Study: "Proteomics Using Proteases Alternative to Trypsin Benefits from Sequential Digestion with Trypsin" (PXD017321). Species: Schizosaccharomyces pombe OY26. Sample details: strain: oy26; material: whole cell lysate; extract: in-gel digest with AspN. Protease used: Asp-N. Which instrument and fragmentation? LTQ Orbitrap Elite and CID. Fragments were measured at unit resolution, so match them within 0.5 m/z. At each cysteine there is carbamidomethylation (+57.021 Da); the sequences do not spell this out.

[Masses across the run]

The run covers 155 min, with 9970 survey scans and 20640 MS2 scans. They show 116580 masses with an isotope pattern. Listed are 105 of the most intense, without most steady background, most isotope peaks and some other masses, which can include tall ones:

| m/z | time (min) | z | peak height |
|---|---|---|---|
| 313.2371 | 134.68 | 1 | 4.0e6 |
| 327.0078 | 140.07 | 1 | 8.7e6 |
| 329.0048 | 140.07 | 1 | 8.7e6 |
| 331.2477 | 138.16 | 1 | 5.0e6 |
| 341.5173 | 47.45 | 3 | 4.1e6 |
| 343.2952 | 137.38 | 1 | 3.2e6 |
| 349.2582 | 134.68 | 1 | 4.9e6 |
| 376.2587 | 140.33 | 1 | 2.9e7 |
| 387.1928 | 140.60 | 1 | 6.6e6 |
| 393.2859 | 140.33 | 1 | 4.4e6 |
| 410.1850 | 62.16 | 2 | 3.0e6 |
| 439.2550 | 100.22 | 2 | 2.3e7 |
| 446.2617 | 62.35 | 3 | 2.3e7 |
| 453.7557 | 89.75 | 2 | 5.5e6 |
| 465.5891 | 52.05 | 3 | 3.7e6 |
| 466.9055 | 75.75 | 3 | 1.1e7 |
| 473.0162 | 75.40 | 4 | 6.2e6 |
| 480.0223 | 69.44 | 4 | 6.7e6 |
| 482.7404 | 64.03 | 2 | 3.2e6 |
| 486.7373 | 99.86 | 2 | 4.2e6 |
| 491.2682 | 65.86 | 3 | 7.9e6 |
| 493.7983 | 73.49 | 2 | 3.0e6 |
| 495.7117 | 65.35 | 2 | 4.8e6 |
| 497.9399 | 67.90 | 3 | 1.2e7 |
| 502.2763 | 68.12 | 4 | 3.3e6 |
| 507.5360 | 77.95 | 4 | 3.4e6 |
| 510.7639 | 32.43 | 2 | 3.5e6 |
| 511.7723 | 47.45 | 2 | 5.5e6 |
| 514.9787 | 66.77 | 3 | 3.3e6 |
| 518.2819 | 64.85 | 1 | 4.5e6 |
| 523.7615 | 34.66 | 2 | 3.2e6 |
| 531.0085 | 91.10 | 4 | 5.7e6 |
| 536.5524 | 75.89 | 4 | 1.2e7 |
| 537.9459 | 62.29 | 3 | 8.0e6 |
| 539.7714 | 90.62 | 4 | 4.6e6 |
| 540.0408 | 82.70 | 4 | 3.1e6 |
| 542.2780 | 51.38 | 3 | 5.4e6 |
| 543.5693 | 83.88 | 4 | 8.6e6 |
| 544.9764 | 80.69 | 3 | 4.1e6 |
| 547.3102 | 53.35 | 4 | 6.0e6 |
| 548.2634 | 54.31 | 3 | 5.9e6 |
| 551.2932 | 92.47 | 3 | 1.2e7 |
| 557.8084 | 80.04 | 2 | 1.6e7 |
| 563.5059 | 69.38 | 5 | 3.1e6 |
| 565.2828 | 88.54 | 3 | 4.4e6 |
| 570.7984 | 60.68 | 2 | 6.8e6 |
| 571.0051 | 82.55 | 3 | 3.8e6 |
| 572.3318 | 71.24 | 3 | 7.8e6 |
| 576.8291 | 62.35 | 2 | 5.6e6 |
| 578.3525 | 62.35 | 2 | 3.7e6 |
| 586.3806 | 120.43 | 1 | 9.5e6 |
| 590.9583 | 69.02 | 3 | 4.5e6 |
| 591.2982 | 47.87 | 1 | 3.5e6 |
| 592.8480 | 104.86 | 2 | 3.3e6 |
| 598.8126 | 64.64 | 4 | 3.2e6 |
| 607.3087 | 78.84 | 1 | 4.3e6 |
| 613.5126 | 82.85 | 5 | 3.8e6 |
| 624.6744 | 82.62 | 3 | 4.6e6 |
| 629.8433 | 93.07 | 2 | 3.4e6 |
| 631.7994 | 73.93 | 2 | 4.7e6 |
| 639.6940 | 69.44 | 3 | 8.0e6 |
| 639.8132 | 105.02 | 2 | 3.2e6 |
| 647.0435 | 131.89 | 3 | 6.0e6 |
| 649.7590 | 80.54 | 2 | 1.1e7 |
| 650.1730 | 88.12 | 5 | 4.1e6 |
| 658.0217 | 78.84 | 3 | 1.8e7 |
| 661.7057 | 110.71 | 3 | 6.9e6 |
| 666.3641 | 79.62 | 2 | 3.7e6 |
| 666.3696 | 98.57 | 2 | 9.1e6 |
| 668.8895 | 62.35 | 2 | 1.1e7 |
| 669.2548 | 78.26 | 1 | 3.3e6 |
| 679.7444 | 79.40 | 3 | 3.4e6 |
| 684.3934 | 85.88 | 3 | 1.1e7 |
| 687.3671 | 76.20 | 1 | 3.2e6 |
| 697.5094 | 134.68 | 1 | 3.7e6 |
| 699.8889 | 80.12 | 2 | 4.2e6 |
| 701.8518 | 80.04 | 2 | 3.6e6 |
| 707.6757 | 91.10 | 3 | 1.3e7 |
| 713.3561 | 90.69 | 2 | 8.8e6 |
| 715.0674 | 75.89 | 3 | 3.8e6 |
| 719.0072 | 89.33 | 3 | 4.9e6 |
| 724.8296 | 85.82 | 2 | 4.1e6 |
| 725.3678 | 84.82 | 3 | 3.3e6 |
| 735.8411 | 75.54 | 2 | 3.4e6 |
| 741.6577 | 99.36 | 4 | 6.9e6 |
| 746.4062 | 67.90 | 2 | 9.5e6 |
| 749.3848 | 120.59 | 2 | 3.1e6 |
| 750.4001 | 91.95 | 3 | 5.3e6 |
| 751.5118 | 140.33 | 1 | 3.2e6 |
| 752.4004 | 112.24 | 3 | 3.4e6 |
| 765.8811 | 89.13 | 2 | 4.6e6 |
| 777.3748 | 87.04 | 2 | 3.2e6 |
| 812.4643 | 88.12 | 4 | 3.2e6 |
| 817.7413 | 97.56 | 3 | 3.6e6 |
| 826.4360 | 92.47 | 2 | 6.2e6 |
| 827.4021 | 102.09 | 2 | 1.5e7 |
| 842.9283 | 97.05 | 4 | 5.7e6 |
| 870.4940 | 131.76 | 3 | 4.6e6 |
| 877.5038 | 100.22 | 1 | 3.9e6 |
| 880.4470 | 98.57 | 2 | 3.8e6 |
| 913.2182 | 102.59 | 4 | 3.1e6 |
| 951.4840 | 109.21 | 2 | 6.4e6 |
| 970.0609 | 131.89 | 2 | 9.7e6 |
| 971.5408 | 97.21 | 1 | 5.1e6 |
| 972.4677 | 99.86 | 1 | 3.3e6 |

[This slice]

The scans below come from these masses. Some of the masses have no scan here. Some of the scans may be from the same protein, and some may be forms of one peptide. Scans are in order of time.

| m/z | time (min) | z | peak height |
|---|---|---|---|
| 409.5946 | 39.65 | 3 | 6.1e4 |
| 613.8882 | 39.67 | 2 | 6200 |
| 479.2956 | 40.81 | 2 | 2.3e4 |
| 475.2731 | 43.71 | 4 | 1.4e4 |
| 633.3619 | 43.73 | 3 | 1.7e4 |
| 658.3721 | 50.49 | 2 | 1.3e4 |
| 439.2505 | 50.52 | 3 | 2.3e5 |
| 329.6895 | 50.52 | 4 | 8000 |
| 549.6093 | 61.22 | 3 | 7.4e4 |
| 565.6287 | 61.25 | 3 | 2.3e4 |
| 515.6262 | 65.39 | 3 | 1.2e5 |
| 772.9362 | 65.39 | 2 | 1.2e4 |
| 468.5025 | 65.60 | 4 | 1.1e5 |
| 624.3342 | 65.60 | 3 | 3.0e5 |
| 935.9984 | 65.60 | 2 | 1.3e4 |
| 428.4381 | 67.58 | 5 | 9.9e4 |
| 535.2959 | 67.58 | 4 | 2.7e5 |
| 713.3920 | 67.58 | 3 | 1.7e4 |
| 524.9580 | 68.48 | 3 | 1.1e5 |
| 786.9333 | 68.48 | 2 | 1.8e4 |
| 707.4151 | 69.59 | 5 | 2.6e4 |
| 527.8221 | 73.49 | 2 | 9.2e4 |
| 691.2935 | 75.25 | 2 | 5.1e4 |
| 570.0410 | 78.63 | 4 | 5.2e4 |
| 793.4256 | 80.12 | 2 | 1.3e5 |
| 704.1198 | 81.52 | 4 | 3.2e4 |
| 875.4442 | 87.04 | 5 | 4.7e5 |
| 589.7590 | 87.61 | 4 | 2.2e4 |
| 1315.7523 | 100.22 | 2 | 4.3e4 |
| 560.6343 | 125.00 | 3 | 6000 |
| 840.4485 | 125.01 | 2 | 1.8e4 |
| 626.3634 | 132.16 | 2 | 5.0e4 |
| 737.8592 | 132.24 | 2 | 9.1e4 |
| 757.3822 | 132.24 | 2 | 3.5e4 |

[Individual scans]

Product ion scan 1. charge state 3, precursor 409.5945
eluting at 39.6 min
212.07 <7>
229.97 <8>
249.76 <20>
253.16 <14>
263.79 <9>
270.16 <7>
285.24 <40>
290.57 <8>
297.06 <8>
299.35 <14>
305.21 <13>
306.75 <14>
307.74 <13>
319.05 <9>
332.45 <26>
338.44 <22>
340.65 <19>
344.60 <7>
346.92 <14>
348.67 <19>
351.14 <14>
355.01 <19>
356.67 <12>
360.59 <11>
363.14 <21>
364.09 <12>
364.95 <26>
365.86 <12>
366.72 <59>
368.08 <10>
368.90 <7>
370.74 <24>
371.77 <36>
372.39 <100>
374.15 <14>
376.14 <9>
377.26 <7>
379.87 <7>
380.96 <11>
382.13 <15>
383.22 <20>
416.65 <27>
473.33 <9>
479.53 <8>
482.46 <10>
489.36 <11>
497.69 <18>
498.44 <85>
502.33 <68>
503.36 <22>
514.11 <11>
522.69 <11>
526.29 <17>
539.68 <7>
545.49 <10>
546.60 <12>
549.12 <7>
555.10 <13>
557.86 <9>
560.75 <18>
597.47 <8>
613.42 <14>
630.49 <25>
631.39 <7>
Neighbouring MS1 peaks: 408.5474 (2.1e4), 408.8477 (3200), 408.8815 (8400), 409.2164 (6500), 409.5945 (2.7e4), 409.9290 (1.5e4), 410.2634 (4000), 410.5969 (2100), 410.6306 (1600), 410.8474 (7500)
Explained peaks: y4 at 502.33 | y5 at 630.49 | y4+i at 503.36 | b5 at 526.29 | b6^2 at 299.35 | b5^2 at 263.79 | y9^2 at 479.53 | b6 at 597.47 | b2 at 270.16 | y5+i at 631.39
Best hit: LRKGAAQLRTL
Probability: 0.99
From: Large ribosomal subunit protein uL2C (rpl803, P0CT72)

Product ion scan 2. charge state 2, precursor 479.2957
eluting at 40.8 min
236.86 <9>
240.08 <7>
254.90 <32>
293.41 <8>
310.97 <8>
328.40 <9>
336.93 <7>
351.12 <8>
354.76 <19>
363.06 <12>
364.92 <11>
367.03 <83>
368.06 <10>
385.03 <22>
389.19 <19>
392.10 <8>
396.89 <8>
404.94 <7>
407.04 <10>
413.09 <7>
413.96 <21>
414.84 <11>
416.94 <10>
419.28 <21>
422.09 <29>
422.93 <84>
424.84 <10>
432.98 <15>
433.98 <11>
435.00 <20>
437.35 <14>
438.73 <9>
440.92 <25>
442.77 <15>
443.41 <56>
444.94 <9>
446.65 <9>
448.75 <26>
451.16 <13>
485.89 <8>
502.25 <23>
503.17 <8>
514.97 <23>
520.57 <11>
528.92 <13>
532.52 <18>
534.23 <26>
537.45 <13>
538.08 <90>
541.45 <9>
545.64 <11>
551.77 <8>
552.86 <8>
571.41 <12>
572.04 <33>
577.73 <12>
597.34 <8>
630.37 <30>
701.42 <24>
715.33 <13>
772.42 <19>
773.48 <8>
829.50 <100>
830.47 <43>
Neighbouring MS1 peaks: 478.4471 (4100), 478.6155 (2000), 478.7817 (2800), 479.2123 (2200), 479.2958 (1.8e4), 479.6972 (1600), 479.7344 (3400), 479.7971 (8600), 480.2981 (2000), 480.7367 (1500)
Explained peaks: y8 at 829.50 | y8+i at 830.47 | y5 at 630.37 | y6 at 701.42 | y4 at 502.25 | y7 at 772.42 | y3 at 389.19 | y7+i at 773.48 | y4+i at 503.17 | b3-17 at 240.08
Best hit: KGAAQLRTL
Probability: 0.99
From: Large ribosomal subunit protein uL2C (rpl803, P0CT72)

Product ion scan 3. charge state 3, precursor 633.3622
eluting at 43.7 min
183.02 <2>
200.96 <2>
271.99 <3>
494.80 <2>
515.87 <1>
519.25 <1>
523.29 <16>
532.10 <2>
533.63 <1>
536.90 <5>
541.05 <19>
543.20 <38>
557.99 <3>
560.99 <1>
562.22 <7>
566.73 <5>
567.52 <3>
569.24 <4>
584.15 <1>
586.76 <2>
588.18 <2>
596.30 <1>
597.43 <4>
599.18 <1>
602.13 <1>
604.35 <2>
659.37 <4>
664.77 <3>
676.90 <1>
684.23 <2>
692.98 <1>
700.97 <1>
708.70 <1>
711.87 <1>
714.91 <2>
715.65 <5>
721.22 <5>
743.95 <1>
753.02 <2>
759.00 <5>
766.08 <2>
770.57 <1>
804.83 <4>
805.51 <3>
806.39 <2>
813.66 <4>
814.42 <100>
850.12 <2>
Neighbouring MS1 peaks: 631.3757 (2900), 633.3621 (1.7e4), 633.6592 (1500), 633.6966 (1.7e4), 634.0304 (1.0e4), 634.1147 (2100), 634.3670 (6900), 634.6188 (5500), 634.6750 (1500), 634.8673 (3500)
Explained peaks: y17^2 at 814.42 | y17^3 at 543.20 | b3 at 271.99 | y15^2 at 714.91
Best hit: [+42.0106]-SAAPTTAPVAAVSKKGKKSG
Probability: 0.90
From: Large ribosomal subunit protein eL30B (rpl3002, Q9UTP0)

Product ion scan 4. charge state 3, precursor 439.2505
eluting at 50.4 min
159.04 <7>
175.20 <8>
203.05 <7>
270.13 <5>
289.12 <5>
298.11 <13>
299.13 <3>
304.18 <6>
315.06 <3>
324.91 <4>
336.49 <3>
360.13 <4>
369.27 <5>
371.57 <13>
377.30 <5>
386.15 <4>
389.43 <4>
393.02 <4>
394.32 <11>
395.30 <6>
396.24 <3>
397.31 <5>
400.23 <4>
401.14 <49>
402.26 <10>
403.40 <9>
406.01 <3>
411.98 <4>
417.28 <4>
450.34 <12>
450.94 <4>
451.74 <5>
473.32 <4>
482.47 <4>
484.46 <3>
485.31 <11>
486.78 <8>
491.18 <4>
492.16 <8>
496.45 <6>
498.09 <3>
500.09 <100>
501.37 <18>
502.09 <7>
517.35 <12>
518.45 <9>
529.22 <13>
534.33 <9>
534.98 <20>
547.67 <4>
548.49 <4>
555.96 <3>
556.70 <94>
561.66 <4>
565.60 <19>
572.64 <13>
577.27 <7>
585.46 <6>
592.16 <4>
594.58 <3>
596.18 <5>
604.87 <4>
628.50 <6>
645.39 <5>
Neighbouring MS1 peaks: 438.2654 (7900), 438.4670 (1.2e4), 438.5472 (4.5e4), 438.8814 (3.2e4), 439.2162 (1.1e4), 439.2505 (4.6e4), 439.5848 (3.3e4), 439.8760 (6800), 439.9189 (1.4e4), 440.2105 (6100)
Explained peaks: y10^3 at 401.14 | y9^2 at 565.60 | y8^2 at 501.37 | b9^2 at 529.22 | b3-17 at 298.11 | y4 at 517.35 | b5 at 485.31 | y5 at 645.39
Best hit: DAKVAWQEKLK
Probability: 0.99
From: Histidine biosynthesis bifunctional protein his7 (his7, O59667)

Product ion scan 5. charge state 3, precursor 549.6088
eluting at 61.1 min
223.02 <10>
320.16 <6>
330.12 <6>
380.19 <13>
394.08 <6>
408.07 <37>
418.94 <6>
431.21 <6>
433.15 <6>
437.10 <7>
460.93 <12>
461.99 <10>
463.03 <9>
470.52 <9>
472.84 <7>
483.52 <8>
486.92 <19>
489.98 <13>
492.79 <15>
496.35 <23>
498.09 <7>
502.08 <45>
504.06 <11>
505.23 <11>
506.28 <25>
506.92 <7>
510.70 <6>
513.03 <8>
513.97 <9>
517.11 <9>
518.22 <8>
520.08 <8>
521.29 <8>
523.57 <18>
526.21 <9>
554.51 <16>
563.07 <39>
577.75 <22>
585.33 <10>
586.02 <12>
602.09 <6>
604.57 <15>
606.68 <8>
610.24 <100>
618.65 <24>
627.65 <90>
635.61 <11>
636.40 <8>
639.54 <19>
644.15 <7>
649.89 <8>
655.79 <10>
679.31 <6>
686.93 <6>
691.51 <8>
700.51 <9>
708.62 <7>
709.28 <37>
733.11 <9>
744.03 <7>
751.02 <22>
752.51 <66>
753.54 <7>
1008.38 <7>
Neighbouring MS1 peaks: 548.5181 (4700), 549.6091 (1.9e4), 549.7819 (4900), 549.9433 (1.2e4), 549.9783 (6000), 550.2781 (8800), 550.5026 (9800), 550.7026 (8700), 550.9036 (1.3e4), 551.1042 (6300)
Explained peaks: y11^2 at 627.65 | y13^2 at 752.51 | y13^3 at 502.08 | y10^2 at 563.07 | y12^2 at 709.28 | y9^2 at 506.28 | b13^2 at 751.02 | y6 at 639.54 | y5 at 526.21 | b8 at 1008.38 | b12^2 at 686.93 | b7-18^2 at 431.21 | b3 at 394.08 | y6^2 at 320.16
Best hit: [+42.0106]-TSYELSRELGGHKQ
Probability: 0.99
From: Ubiquitin homeostasis protein lub1 (lub1, O94289)

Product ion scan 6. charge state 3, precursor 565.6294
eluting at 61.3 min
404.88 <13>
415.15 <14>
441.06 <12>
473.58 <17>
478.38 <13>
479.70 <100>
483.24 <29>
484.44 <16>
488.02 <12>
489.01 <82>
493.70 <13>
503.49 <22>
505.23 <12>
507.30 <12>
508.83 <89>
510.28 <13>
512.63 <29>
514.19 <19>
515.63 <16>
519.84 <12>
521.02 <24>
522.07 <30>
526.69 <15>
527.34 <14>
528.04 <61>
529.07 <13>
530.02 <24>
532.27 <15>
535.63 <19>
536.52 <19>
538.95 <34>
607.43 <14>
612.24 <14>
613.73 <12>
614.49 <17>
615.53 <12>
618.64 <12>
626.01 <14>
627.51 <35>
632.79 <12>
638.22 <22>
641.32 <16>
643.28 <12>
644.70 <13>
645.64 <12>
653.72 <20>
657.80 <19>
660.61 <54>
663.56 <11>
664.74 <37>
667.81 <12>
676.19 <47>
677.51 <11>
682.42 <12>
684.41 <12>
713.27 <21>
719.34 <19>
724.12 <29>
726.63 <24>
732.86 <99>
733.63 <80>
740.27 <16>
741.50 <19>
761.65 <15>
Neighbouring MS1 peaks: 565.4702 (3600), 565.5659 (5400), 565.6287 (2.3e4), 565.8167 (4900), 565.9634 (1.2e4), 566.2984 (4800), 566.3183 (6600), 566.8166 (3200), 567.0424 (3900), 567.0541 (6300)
Explained peaks: b13^2 at 732.86 | b13^3 at 489.01 | b9^2 at 528.04 | b12^2 at 664.74 | b14^3 at 522.07 | b6 at 713.27 | y6 at 641.32 | y7 at 740.27 | y12^2 at 682.42
Best hit: DESRPKLEVGESHVL
Probability: 0.70
Not ruled out: something unlisted [0.30]
From: Putative transcription initiation factor TFIID 111 kDa subunit (SPAC2G11.14, Q09813), if the peptide is right

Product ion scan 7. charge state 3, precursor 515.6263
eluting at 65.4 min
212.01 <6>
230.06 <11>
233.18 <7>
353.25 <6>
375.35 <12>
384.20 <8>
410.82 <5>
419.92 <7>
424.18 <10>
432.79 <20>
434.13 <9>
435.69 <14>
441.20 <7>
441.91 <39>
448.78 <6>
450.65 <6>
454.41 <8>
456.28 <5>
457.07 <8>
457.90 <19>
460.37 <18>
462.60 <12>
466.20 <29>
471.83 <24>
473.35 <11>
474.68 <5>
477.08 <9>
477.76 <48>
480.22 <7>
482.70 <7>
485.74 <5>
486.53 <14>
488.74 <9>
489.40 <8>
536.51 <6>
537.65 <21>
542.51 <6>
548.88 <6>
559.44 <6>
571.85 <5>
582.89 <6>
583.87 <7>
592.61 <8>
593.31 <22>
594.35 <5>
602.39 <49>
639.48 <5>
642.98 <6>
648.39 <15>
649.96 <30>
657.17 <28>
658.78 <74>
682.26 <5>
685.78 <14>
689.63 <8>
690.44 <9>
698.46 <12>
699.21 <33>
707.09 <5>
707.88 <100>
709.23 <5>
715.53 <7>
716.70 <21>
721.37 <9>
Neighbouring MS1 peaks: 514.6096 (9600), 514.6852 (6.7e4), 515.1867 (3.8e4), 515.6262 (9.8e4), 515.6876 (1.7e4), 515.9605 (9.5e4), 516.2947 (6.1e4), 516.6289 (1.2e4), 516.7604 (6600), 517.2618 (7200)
Explained peaks: b12^2 at 707.88 | y11^2 at 658.78 | b6 at 699.21 | b11^2 at 657.17 | y9^2 at 537.65 | b12-18^2 at 698.46 | y8^2 at 473.35 | b2 at 230.06 | y7^2 at 424.18 | y6 at 690.44 | b10^2 or y10-18^2 at 592.61 | y2 at 233.18 | y12^2 at 715.53 | b9^2 at 548.88
Best hit: DNLEKVRKISETI
Probability: 0.99
From: Histidine biosynthesis bifunctional protein his7 (his7, O59667)

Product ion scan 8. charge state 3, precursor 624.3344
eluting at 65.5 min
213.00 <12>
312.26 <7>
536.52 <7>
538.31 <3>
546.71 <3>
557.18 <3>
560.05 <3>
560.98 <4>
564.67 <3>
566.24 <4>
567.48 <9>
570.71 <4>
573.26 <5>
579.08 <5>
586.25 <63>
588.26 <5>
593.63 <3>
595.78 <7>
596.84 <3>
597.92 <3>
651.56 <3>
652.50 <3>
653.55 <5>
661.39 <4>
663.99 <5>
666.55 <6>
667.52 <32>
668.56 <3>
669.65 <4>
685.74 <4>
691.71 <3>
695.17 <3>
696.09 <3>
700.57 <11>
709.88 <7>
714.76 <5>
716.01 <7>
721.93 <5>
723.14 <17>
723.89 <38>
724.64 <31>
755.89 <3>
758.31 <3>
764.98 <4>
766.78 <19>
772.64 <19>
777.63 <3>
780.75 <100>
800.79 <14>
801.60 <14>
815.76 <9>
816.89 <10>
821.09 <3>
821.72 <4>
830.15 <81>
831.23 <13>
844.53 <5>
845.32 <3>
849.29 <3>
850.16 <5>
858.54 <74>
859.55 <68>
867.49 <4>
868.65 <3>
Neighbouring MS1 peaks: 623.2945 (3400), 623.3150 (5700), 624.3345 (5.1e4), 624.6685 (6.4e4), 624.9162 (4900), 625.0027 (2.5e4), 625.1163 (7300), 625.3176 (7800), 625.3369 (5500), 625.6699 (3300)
Explained peaks: b15^2 at 780.75 | b16^2 at 830.15 | b17^2 at 858.54 | y17^3 at 586.25 | b14^2 at 723.89 | b13^2 at 667.52 | y16^2 at 800.79 | y2 at 213.00 | y5 at 538.31 | y12^2 at 651.56
Best hit: DRGALGRSSGNYVIIVGH
Probability: 0.90
From: Large ribosomal subunit protein uL2C (rpl803, P0CT72)

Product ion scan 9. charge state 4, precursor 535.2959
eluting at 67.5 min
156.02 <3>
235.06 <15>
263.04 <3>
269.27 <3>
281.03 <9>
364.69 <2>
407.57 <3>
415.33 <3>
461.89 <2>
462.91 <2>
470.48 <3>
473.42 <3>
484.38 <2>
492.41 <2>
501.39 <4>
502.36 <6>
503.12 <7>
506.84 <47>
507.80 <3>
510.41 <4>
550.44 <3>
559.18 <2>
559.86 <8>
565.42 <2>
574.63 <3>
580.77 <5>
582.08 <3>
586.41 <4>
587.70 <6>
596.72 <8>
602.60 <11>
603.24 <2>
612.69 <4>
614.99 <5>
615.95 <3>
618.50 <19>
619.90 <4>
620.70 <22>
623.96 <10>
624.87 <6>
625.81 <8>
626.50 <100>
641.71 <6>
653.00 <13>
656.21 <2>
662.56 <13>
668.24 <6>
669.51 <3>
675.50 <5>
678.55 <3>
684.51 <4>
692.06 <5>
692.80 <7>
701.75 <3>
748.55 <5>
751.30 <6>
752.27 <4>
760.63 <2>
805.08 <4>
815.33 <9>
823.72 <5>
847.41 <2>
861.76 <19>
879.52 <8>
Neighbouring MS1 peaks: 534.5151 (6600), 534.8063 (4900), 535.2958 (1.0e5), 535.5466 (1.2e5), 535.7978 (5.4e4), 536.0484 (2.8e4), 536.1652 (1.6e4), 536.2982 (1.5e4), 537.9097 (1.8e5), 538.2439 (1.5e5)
Explained peaks: y16^3 at 626.50 | a2 at 235.06 | y15^3 at 602.60 | b14^2 at 815.33 | y4 at 510.41 | b2 at 263.04 | y1 at 156.02 | y2 at 269.27 | y13^2 at 760.63
Best hit: DFAERHGYIRGVVQKIIH
Probability: 0.99
From: Large ribosomal subunit protein uL2C (rpl803, P0CT72)

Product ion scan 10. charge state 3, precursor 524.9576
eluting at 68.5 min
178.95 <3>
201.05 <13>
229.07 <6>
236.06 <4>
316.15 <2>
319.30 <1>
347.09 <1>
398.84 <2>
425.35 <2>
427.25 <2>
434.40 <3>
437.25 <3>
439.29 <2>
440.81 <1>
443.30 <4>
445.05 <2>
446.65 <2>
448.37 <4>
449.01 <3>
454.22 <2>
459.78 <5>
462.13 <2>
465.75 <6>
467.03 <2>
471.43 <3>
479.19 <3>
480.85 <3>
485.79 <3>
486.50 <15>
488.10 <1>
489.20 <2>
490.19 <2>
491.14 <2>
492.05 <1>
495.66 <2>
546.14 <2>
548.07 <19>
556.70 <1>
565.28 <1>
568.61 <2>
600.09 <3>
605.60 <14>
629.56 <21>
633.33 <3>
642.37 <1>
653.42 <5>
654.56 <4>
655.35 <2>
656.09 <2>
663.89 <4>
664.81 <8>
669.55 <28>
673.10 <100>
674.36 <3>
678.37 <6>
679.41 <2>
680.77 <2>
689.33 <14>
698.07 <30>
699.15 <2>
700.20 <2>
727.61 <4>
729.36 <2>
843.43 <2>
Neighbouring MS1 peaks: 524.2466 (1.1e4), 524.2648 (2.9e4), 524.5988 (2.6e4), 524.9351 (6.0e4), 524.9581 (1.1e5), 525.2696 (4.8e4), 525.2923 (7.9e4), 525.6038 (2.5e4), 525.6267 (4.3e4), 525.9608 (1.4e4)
Explained peaks: y12^2 at 673.10 | y11^2 at 629.56 | y5-17 at 548.07 | a2 at 201.05 | y6 at 678.37 | b2 at 229.07 | b8^2 at 448.37 | b13^2 at 727.61 | y4 at 437.25 | y6+i at 679.41 | b3 at 316.15 | y13^2 at 729.36
Best hit: DISPNRLVLKTDTT
Probability: 0.99
From: Histidine biosynthesis bifunctional protein his7 (his7, O59667)

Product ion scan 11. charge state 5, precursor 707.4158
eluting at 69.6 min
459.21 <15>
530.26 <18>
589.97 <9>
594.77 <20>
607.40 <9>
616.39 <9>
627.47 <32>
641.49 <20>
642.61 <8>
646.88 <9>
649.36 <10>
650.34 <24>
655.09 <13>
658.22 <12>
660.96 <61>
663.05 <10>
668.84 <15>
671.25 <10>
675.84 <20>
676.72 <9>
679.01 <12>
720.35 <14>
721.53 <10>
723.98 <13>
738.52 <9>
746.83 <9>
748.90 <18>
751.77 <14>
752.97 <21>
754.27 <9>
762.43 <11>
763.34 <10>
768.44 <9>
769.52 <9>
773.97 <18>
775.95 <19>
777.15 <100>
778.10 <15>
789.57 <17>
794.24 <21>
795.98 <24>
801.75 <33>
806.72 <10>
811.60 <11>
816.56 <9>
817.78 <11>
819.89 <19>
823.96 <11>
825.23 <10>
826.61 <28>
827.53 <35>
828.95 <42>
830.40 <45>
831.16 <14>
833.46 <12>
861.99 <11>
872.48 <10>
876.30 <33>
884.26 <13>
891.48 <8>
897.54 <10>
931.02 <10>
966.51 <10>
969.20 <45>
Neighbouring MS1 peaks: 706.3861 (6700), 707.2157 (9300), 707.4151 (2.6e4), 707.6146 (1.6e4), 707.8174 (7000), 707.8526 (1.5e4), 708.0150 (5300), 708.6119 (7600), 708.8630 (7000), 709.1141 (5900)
Explained peaks: y17^2 at 777.15 | b19^3 at 660.96 | b16^2 at 827.53 | y19^2 at 876.30 | y20^3 at 627.47 | y18^2 at 826.61 | y6 at 530.26 | y5 at 459.21 | b6 at 616.39
Best hit: DVDTGKTRVKLPSGAKKVVPSSARGVVGIVAGGGRI as its M+1 isotope
Probability: 0.90
From: Large ribosomal subunit protein uL2C (rpl803, P0CT72)

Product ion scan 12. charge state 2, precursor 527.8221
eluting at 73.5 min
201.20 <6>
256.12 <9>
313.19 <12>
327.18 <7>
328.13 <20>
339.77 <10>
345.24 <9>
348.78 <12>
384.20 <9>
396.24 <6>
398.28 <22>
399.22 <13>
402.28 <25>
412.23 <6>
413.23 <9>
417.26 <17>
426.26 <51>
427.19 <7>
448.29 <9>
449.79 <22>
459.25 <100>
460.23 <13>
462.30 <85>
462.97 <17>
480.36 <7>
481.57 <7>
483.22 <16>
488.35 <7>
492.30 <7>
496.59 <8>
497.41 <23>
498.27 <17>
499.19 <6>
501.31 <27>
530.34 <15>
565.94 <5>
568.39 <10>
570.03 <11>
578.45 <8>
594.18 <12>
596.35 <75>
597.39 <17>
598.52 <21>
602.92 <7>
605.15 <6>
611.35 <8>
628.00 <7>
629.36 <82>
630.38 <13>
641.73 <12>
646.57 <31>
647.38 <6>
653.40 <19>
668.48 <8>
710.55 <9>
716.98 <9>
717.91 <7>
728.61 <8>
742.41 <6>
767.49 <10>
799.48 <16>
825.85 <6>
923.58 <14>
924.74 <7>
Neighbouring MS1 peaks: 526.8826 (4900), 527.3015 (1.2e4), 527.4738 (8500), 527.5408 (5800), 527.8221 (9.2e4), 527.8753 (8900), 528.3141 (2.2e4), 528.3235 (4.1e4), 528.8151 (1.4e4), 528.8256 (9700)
Explained peaks: y5 at 459.25 | b11^2 at 462.30 | y7 at 629.36 | b7 at 596.35 | b5 at 426.26 | y4 at 402.28 | a5 at 398.28 | y10^2 at 449.79 | b8 at 653.40 | b7+i at 597.39 | y9 at 799.48 | y6 at 530.34 | b11 at 923.58 | y5+i at 460.23 | y7+i at 630.38 | b4 at 313.19 | a7 at 568.39 | b10 at 767.49 | y3 at 345.24 | y4-18 at 384.20 | b9 at 710.55 | b3 at 256.12 | b7-18 at 578.45 | y3-18 at 327.18 | b11+i at 924.74 | b5+i at 427.19 | y8 at 742.41
Best hit: GVVGIVAGGGRI
Probability: 0.99
From: Large ribosomal subunit protein uL2C (rpl803, P0CT72)

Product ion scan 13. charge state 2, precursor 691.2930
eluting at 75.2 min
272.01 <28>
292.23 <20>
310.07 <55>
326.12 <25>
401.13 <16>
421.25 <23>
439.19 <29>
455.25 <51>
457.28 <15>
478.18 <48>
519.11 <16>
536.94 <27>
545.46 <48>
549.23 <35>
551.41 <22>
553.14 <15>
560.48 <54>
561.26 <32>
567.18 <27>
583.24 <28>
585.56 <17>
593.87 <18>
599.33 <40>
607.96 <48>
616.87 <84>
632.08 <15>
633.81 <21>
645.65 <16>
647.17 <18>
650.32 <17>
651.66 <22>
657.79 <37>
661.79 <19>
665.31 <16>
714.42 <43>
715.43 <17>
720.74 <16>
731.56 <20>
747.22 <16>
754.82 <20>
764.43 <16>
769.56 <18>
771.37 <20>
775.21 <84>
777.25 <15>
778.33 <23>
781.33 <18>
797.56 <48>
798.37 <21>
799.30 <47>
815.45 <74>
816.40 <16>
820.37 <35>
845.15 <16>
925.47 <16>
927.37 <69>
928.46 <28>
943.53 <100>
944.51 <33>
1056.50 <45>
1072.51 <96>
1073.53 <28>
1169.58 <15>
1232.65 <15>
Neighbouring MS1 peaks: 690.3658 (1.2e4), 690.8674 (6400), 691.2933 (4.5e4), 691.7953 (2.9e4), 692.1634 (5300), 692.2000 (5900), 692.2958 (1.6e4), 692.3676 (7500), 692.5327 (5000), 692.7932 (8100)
Explained peaks: b8 at 943.53 | b9 at 1072.51 | b10^2 at 616.87 | b7 at 815.45 | y7 at 927.37 | y2 at 310.07 | b4 at 455.25 | y6 at 799.30 | y8 at 1056.50 | b6 at 714.42 | b8+i at 944.51 | y3 at 439.19 | y7+i at 928.46 | b5 at 583.24 | b9+i at 1073.53 | y4 at 567.18 | b9^2 at 536.94 | b3 at 326.12 | y10^2 at 633.81 | b5^2 or y2-18 at 292.23 | y6-18 at 781.33 | b6+i at 715.43 | y9^2 at 585.56 | b8-18 at 925.47 | b7+i at 816.40 | b10 at 1232.65 | y9 at 1169.58
Best hit: DPLEKMTQECM
Probability: 0.99
From: Cytochrome b-c1 complex subunit 6 (qcr6, O42932)

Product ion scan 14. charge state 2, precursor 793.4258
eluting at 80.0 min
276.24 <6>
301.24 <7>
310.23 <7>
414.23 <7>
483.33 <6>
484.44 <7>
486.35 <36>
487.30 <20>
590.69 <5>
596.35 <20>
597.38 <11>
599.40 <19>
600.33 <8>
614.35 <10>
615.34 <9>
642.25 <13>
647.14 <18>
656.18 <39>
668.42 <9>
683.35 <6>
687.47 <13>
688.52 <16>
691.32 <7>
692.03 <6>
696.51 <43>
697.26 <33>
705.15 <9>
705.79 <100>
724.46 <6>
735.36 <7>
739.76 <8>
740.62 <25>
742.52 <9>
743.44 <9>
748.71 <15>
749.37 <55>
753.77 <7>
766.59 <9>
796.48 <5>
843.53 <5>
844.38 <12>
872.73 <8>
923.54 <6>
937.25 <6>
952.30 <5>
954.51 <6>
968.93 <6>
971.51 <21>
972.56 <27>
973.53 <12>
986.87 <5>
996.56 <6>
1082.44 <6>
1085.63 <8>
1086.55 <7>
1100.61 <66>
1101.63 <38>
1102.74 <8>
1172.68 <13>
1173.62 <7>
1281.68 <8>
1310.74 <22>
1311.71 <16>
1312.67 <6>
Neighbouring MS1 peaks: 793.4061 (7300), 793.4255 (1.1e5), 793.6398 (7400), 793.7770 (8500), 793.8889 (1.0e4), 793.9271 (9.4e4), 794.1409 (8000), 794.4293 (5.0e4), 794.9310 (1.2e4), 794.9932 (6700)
Explained peaks: b10 at 1100.61 | b14^2 at 749.37 | b13-18^2 at 696.51 | b12^2 at 656.18 | b10+i at 1101.63 | y5 at 486.35 | y9 at 972.56 | b12 at 1310.74 | b9 at 971.51 | b6-18 at 596.35 | b11^2 at 599.40 | b12+i at 1311.71 | y11 at 1172.68 | y8 at 844.38 | y9+i at 973.53 | b6 at 614.35 | y7 at 743.44 | b7 at 742.52 | y6 at 615.34 | y10 at 1085.63 | b3 at 301.24 | y10+i at 1086.55 | b4 at 414.23 | y11+i at 1173.62 | y3 at 276.24 | b7-18 at 724.46 | b5-18 at 483.33 | b8 at 843.53
Best hit: DANLSLKTQEPIVSA
Probability: 0.99
From: Cytochrome b-c1 complex subunit 6 (qcr6, O42932)

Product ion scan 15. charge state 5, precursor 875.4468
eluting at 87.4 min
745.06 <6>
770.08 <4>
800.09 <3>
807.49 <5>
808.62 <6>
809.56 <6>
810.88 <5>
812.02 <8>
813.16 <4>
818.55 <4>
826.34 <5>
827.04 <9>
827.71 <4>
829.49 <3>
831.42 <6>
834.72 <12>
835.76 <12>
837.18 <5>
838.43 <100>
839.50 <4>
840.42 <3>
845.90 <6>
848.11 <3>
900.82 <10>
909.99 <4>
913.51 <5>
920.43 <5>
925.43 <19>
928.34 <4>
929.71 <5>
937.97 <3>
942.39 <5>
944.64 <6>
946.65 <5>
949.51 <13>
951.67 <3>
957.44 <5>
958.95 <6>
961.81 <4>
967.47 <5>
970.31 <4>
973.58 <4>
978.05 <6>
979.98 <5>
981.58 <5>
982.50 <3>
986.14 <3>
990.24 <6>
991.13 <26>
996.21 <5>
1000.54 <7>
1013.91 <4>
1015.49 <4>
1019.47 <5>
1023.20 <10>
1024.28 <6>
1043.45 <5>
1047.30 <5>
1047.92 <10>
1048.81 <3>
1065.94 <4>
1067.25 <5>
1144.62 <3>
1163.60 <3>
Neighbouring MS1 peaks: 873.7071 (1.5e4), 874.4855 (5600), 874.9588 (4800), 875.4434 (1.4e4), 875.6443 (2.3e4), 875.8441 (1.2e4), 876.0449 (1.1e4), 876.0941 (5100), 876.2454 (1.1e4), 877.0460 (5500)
Explained peaks: none
Best hit: not identified

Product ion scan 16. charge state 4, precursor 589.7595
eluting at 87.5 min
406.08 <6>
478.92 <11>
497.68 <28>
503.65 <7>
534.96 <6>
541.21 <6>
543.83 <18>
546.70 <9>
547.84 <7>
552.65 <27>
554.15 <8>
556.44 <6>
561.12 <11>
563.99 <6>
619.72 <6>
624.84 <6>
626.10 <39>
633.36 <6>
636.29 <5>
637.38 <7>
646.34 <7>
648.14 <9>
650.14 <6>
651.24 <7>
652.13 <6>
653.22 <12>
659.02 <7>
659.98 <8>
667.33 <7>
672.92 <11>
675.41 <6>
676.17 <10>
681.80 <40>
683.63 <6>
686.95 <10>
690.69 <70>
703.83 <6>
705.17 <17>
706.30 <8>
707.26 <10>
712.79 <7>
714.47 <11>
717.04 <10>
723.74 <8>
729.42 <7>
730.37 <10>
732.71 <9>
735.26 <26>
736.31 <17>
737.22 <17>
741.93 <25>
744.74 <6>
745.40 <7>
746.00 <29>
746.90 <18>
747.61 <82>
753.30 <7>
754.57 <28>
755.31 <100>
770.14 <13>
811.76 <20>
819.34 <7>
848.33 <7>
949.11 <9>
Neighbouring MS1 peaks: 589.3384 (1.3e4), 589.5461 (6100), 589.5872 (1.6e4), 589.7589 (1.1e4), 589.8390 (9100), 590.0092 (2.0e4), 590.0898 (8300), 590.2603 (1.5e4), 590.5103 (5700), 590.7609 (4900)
Explained peaks: y11^2 at 755.31 | y17^3 at 747.61 | y10^2 at 690.69 | y9^2 at 626.10 | b6 at 735.26 | y12^2 at 811.76 | y16^3 at 705.17 | y7^2 at 478.92 | y15^3 at 676.17 | y14^2 at 949.11 | b9^2 at 554.15 | y6 at 819.34 | b7 at 848.33 | y3 at 406.08
Best hit: DKSEDCIEEFFHLYHCAR
Probability: 0.99
From: Cytochrome b-c1 complex subunit 6 (qcr6, O42932)

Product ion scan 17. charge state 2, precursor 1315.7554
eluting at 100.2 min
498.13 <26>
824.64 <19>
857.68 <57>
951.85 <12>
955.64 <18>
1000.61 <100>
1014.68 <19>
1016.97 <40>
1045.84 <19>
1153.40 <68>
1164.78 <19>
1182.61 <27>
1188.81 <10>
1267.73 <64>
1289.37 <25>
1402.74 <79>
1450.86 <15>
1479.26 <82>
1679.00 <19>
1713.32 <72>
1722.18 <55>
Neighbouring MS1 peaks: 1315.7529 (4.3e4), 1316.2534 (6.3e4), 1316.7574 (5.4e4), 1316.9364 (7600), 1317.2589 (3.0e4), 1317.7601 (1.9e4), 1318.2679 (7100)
Explained peaks: none
Best hit: not identified

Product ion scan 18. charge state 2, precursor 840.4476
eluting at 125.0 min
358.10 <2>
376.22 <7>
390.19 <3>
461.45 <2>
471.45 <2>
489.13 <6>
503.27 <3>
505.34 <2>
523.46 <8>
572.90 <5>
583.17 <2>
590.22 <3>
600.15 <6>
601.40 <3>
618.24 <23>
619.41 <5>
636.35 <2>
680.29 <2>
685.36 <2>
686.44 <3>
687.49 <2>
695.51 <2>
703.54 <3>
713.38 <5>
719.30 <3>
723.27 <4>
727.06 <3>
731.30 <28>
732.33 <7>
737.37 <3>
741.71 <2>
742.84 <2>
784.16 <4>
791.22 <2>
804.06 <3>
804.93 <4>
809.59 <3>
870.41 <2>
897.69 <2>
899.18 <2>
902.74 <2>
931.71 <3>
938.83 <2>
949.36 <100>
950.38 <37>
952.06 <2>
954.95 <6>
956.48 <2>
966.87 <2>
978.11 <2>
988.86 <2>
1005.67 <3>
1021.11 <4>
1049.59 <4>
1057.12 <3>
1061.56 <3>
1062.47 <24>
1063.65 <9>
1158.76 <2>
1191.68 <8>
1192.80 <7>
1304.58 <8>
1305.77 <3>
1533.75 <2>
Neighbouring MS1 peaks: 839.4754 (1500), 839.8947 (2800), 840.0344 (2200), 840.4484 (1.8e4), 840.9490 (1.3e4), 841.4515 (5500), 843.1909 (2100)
Explained peaks: y8 at 949.36 | y8+i at 950.38 | b6 at 731.30 | y9 at 1062.47 | b5 at 618.24 | y9+i at 1063.65 | y10 at 1191.68 | b6+i at 732.33 | y10+i at 1192.80 | b5-18 at 600.15 | b4 at 489.13 | b5+i at 619.41 | b6-18 at 713.38 | y6 at 723.27 | a5 at 590.22 | y5 at 636.35 | b13 at 1533.75
Best hit: DLFLEIPESIFTQK
Probability: 0.99
From: U3 small nucleolar RNA-associated protein 22 (utp22, O94676)

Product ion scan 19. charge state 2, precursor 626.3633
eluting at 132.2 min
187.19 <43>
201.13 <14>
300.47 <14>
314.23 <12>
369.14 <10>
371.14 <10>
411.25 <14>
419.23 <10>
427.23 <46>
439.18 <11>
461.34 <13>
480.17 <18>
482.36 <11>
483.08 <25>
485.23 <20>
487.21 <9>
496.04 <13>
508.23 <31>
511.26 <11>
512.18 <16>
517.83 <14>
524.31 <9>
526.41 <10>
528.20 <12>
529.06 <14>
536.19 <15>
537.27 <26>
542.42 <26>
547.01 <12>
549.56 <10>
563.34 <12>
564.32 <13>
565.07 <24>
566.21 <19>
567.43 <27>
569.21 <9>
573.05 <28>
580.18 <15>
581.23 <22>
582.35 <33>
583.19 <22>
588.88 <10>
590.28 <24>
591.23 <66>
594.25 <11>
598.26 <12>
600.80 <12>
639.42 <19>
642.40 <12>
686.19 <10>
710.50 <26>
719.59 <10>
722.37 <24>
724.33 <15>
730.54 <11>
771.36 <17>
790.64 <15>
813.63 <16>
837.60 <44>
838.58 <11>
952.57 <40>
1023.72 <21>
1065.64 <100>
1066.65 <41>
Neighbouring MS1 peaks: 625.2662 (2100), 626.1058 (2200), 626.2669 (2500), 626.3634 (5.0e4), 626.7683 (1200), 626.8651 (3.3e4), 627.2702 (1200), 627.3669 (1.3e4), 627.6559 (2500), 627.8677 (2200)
Explained peaks: b10 at 1065.64 | y2 at 187.19 | b10+i at 1066.65 | b9 at 952.57 | y5 at 542.42 | b7 at 710.50 | y10 at 1023.72 | b6 at 639.42 | y8 at 813.63 | a4 at 411.25 | a2 at 201.13 | b4 at 439.18 | b5 at 526.41
Best hit: DIPLSIAEILPA
Probability: 0.99
From: U3 small nucleolar RNA-associated protein 22 (utp22, O94676)

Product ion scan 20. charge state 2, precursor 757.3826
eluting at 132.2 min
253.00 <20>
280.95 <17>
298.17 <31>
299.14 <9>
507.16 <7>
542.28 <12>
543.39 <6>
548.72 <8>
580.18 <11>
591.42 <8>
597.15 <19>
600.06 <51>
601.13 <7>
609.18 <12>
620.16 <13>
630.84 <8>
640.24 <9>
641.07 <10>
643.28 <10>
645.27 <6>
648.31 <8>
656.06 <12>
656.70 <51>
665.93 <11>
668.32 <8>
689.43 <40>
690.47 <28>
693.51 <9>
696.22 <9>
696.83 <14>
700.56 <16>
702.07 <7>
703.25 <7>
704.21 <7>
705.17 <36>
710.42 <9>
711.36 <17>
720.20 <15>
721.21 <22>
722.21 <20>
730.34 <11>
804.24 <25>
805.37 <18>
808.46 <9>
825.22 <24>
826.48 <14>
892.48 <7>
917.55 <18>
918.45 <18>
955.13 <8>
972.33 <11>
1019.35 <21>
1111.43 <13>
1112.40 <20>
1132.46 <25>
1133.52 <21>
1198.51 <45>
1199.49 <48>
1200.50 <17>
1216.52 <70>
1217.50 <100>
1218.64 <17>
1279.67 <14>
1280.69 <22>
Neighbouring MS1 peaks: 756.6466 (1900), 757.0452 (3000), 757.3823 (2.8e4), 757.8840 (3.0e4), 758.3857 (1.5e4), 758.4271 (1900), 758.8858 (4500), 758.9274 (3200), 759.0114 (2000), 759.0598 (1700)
Explained peaks: y10 at 1216.52 | y10-17 at 1199.49 | b6 at 689.43 | b3 at 298.17 | b10 at 1132.46 | b7 at 804.24 | y7 at 825.22 | b10+i at 1133.52 | y5 at 597.15 | b8 at 917.55 | y10-17+i at 1200.50 | b11 at 1279.67 | b5 at 542.28 | y8 at 972.33 | y5-17 at 580.18 | y6 at 710.42
Best hit: ALLPFFDLTNFES
Probability: 0.99
From: Histidine biosynthesis bifunctional protein his7 (his7, O59667)

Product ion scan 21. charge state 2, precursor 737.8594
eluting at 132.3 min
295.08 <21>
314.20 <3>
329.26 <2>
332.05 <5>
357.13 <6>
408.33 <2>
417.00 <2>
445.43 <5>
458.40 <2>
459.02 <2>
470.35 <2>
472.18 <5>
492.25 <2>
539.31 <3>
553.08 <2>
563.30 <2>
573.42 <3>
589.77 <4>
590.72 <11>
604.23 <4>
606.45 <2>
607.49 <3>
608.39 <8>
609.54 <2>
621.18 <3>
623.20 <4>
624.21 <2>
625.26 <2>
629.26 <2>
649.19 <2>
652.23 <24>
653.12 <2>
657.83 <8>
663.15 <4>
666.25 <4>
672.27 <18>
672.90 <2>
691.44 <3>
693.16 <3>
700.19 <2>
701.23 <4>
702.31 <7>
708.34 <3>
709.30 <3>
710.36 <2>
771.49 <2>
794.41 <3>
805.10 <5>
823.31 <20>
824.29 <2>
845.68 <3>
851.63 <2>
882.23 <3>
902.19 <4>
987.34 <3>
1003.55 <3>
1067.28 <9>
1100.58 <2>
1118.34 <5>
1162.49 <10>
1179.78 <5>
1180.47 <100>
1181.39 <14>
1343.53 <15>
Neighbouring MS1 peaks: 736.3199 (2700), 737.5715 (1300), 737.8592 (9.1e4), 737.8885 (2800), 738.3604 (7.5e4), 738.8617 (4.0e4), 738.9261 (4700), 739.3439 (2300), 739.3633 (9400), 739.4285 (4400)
Explained peaks: b11 at 1180.47 | y5 at 652.23 | y2 at 295.08 | b8 at 823.31 | b12 at 1343.53 | b11+i at 1181.39 | b11-18 at 1162.49 | b10 at 1067.28 | b4 at 357.13 | b5 at 472.18 | y8 at 1003.55 | b8+i at 824.29 | y5+i at 653.12
Best hit: DAGIDTYSPFIYL
Probability: 0.99
From: Uncharacterized protein PB7E8.01 (SPBPB7E8.01, Q9C0V5)

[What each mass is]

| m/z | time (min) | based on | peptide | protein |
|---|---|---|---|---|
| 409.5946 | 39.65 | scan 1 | LRKGAAQLRTL | rpl803 |
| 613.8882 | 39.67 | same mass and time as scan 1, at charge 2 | LRKGAAQLRTL | rpl803 |
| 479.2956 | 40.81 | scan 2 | KGAAQLRTL | rpl803 |
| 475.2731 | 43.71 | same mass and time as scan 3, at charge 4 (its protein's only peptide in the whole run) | [+42.0106]-SAAPTTAPVAAVSKKGKKSG | rpl3002 (rests on one peptide) |
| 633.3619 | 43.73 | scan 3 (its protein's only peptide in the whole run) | [+42.0106]-SAAPTTAPVAAVSKKGKKSG | rpl3002 (rests on one peptide) |
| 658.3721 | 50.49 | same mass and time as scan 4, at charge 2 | DAKVAWQEKLK | his7 |
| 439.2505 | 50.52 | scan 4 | DAKVAWQEKLK | his7 |
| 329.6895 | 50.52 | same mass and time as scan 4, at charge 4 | DAKVAWQEKLK | his7 |
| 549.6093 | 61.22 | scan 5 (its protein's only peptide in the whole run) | [+42.0106]-TSYELSRELGGHKQ | lub1 (rests on one peptide) |
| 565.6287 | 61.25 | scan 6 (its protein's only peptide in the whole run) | DESRPKLEVGESHVL (uncertain) | SPAC2G11.14, if the peptide is right (rests on one peptide) |
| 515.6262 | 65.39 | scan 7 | DNLEKVRKISETI | his7 |
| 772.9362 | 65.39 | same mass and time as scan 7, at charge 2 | DNLEKVRKISETI | his7 |
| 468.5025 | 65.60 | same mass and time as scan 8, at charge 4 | DRGALGRSSGNYVIIVGH | rpl803 |
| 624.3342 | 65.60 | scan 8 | DRGALGRSSGNYVIIVGH | rpl803 |
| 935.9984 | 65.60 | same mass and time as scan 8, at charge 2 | DRGALGRSSGNYVIIVGH | rpl803 |
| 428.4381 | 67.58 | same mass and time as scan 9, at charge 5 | DFAERHGYIRGVVQKIIH | rpl803 |
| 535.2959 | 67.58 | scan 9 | DFAERHGYIRGVVQKIIH | rpl803 |
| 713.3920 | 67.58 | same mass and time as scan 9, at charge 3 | DFAERHGYIRGVVQKIIH | rpl803 |
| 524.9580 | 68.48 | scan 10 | DISPNRLVLKTDTT | his7 |
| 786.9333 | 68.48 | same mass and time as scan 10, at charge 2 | DISPNRLVLKTDTT | his7 |
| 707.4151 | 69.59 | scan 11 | DVDTGKTRVKLPSGAKKVVPSSARGVVGIVAGGGRI as its M+1 isotope | rpl803 |
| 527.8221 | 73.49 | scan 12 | GVVGIVAGGGRI | rpl803 |
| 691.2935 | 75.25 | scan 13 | DPLEKMTQECM | qcr6 |
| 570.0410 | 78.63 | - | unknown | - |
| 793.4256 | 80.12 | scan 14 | DANLSLKTQEPIVSA | qcr6 |
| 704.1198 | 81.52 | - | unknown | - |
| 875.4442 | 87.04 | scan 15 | unknown | - |
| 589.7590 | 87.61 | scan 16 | DKSEDCIEEFFHLYHCAR | qcr6 |
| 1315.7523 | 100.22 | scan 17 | unknown | - |
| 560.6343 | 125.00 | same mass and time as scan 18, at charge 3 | DLFLEIPESIFTQK | utp22 |
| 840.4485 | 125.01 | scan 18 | DLFLEIPESIFTQK | utp22 |
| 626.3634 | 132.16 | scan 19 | DIPLSIAEILPA | utp22 |
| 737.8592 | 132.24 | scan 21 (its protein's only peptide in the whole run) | DAGIDTYSPFIYL | SPBPB7E8.01 (rests on one peptide) |
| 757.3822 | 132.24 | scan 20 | ALLPFFDLTNFES | his7 |

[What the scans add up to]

- Scans 1, 2, 8, 9, 11 and 12: 6 peptides of Large ribosomal subunit protein uL2C (rpl803, P0CT72). These scans cover residues 21-49 and 121-174 of its 253 residues.
- Scans 4, 7, 10 and 20: 4 peptides of Histidine biosynthesis bifunctional protein his7 (his7, O59667). These scans cover residues 2-14, 40-52, 90-103 and 395-405 of its 417 residues.
- Scans 13, 14 and 16: 3 peptides of Cytochrome b-c1 complex subunit 6 (qcr6, O42932). These scans cover residues 60-74, 148-158 and 185-202 of its 214 residues.
- Scans 18 and 19: 2 peptides of U3 small nucleolar RNA-associated protein 22 (utp22, O94676). These scans cover residues 164-177 and 658-669 of its 1097 residues.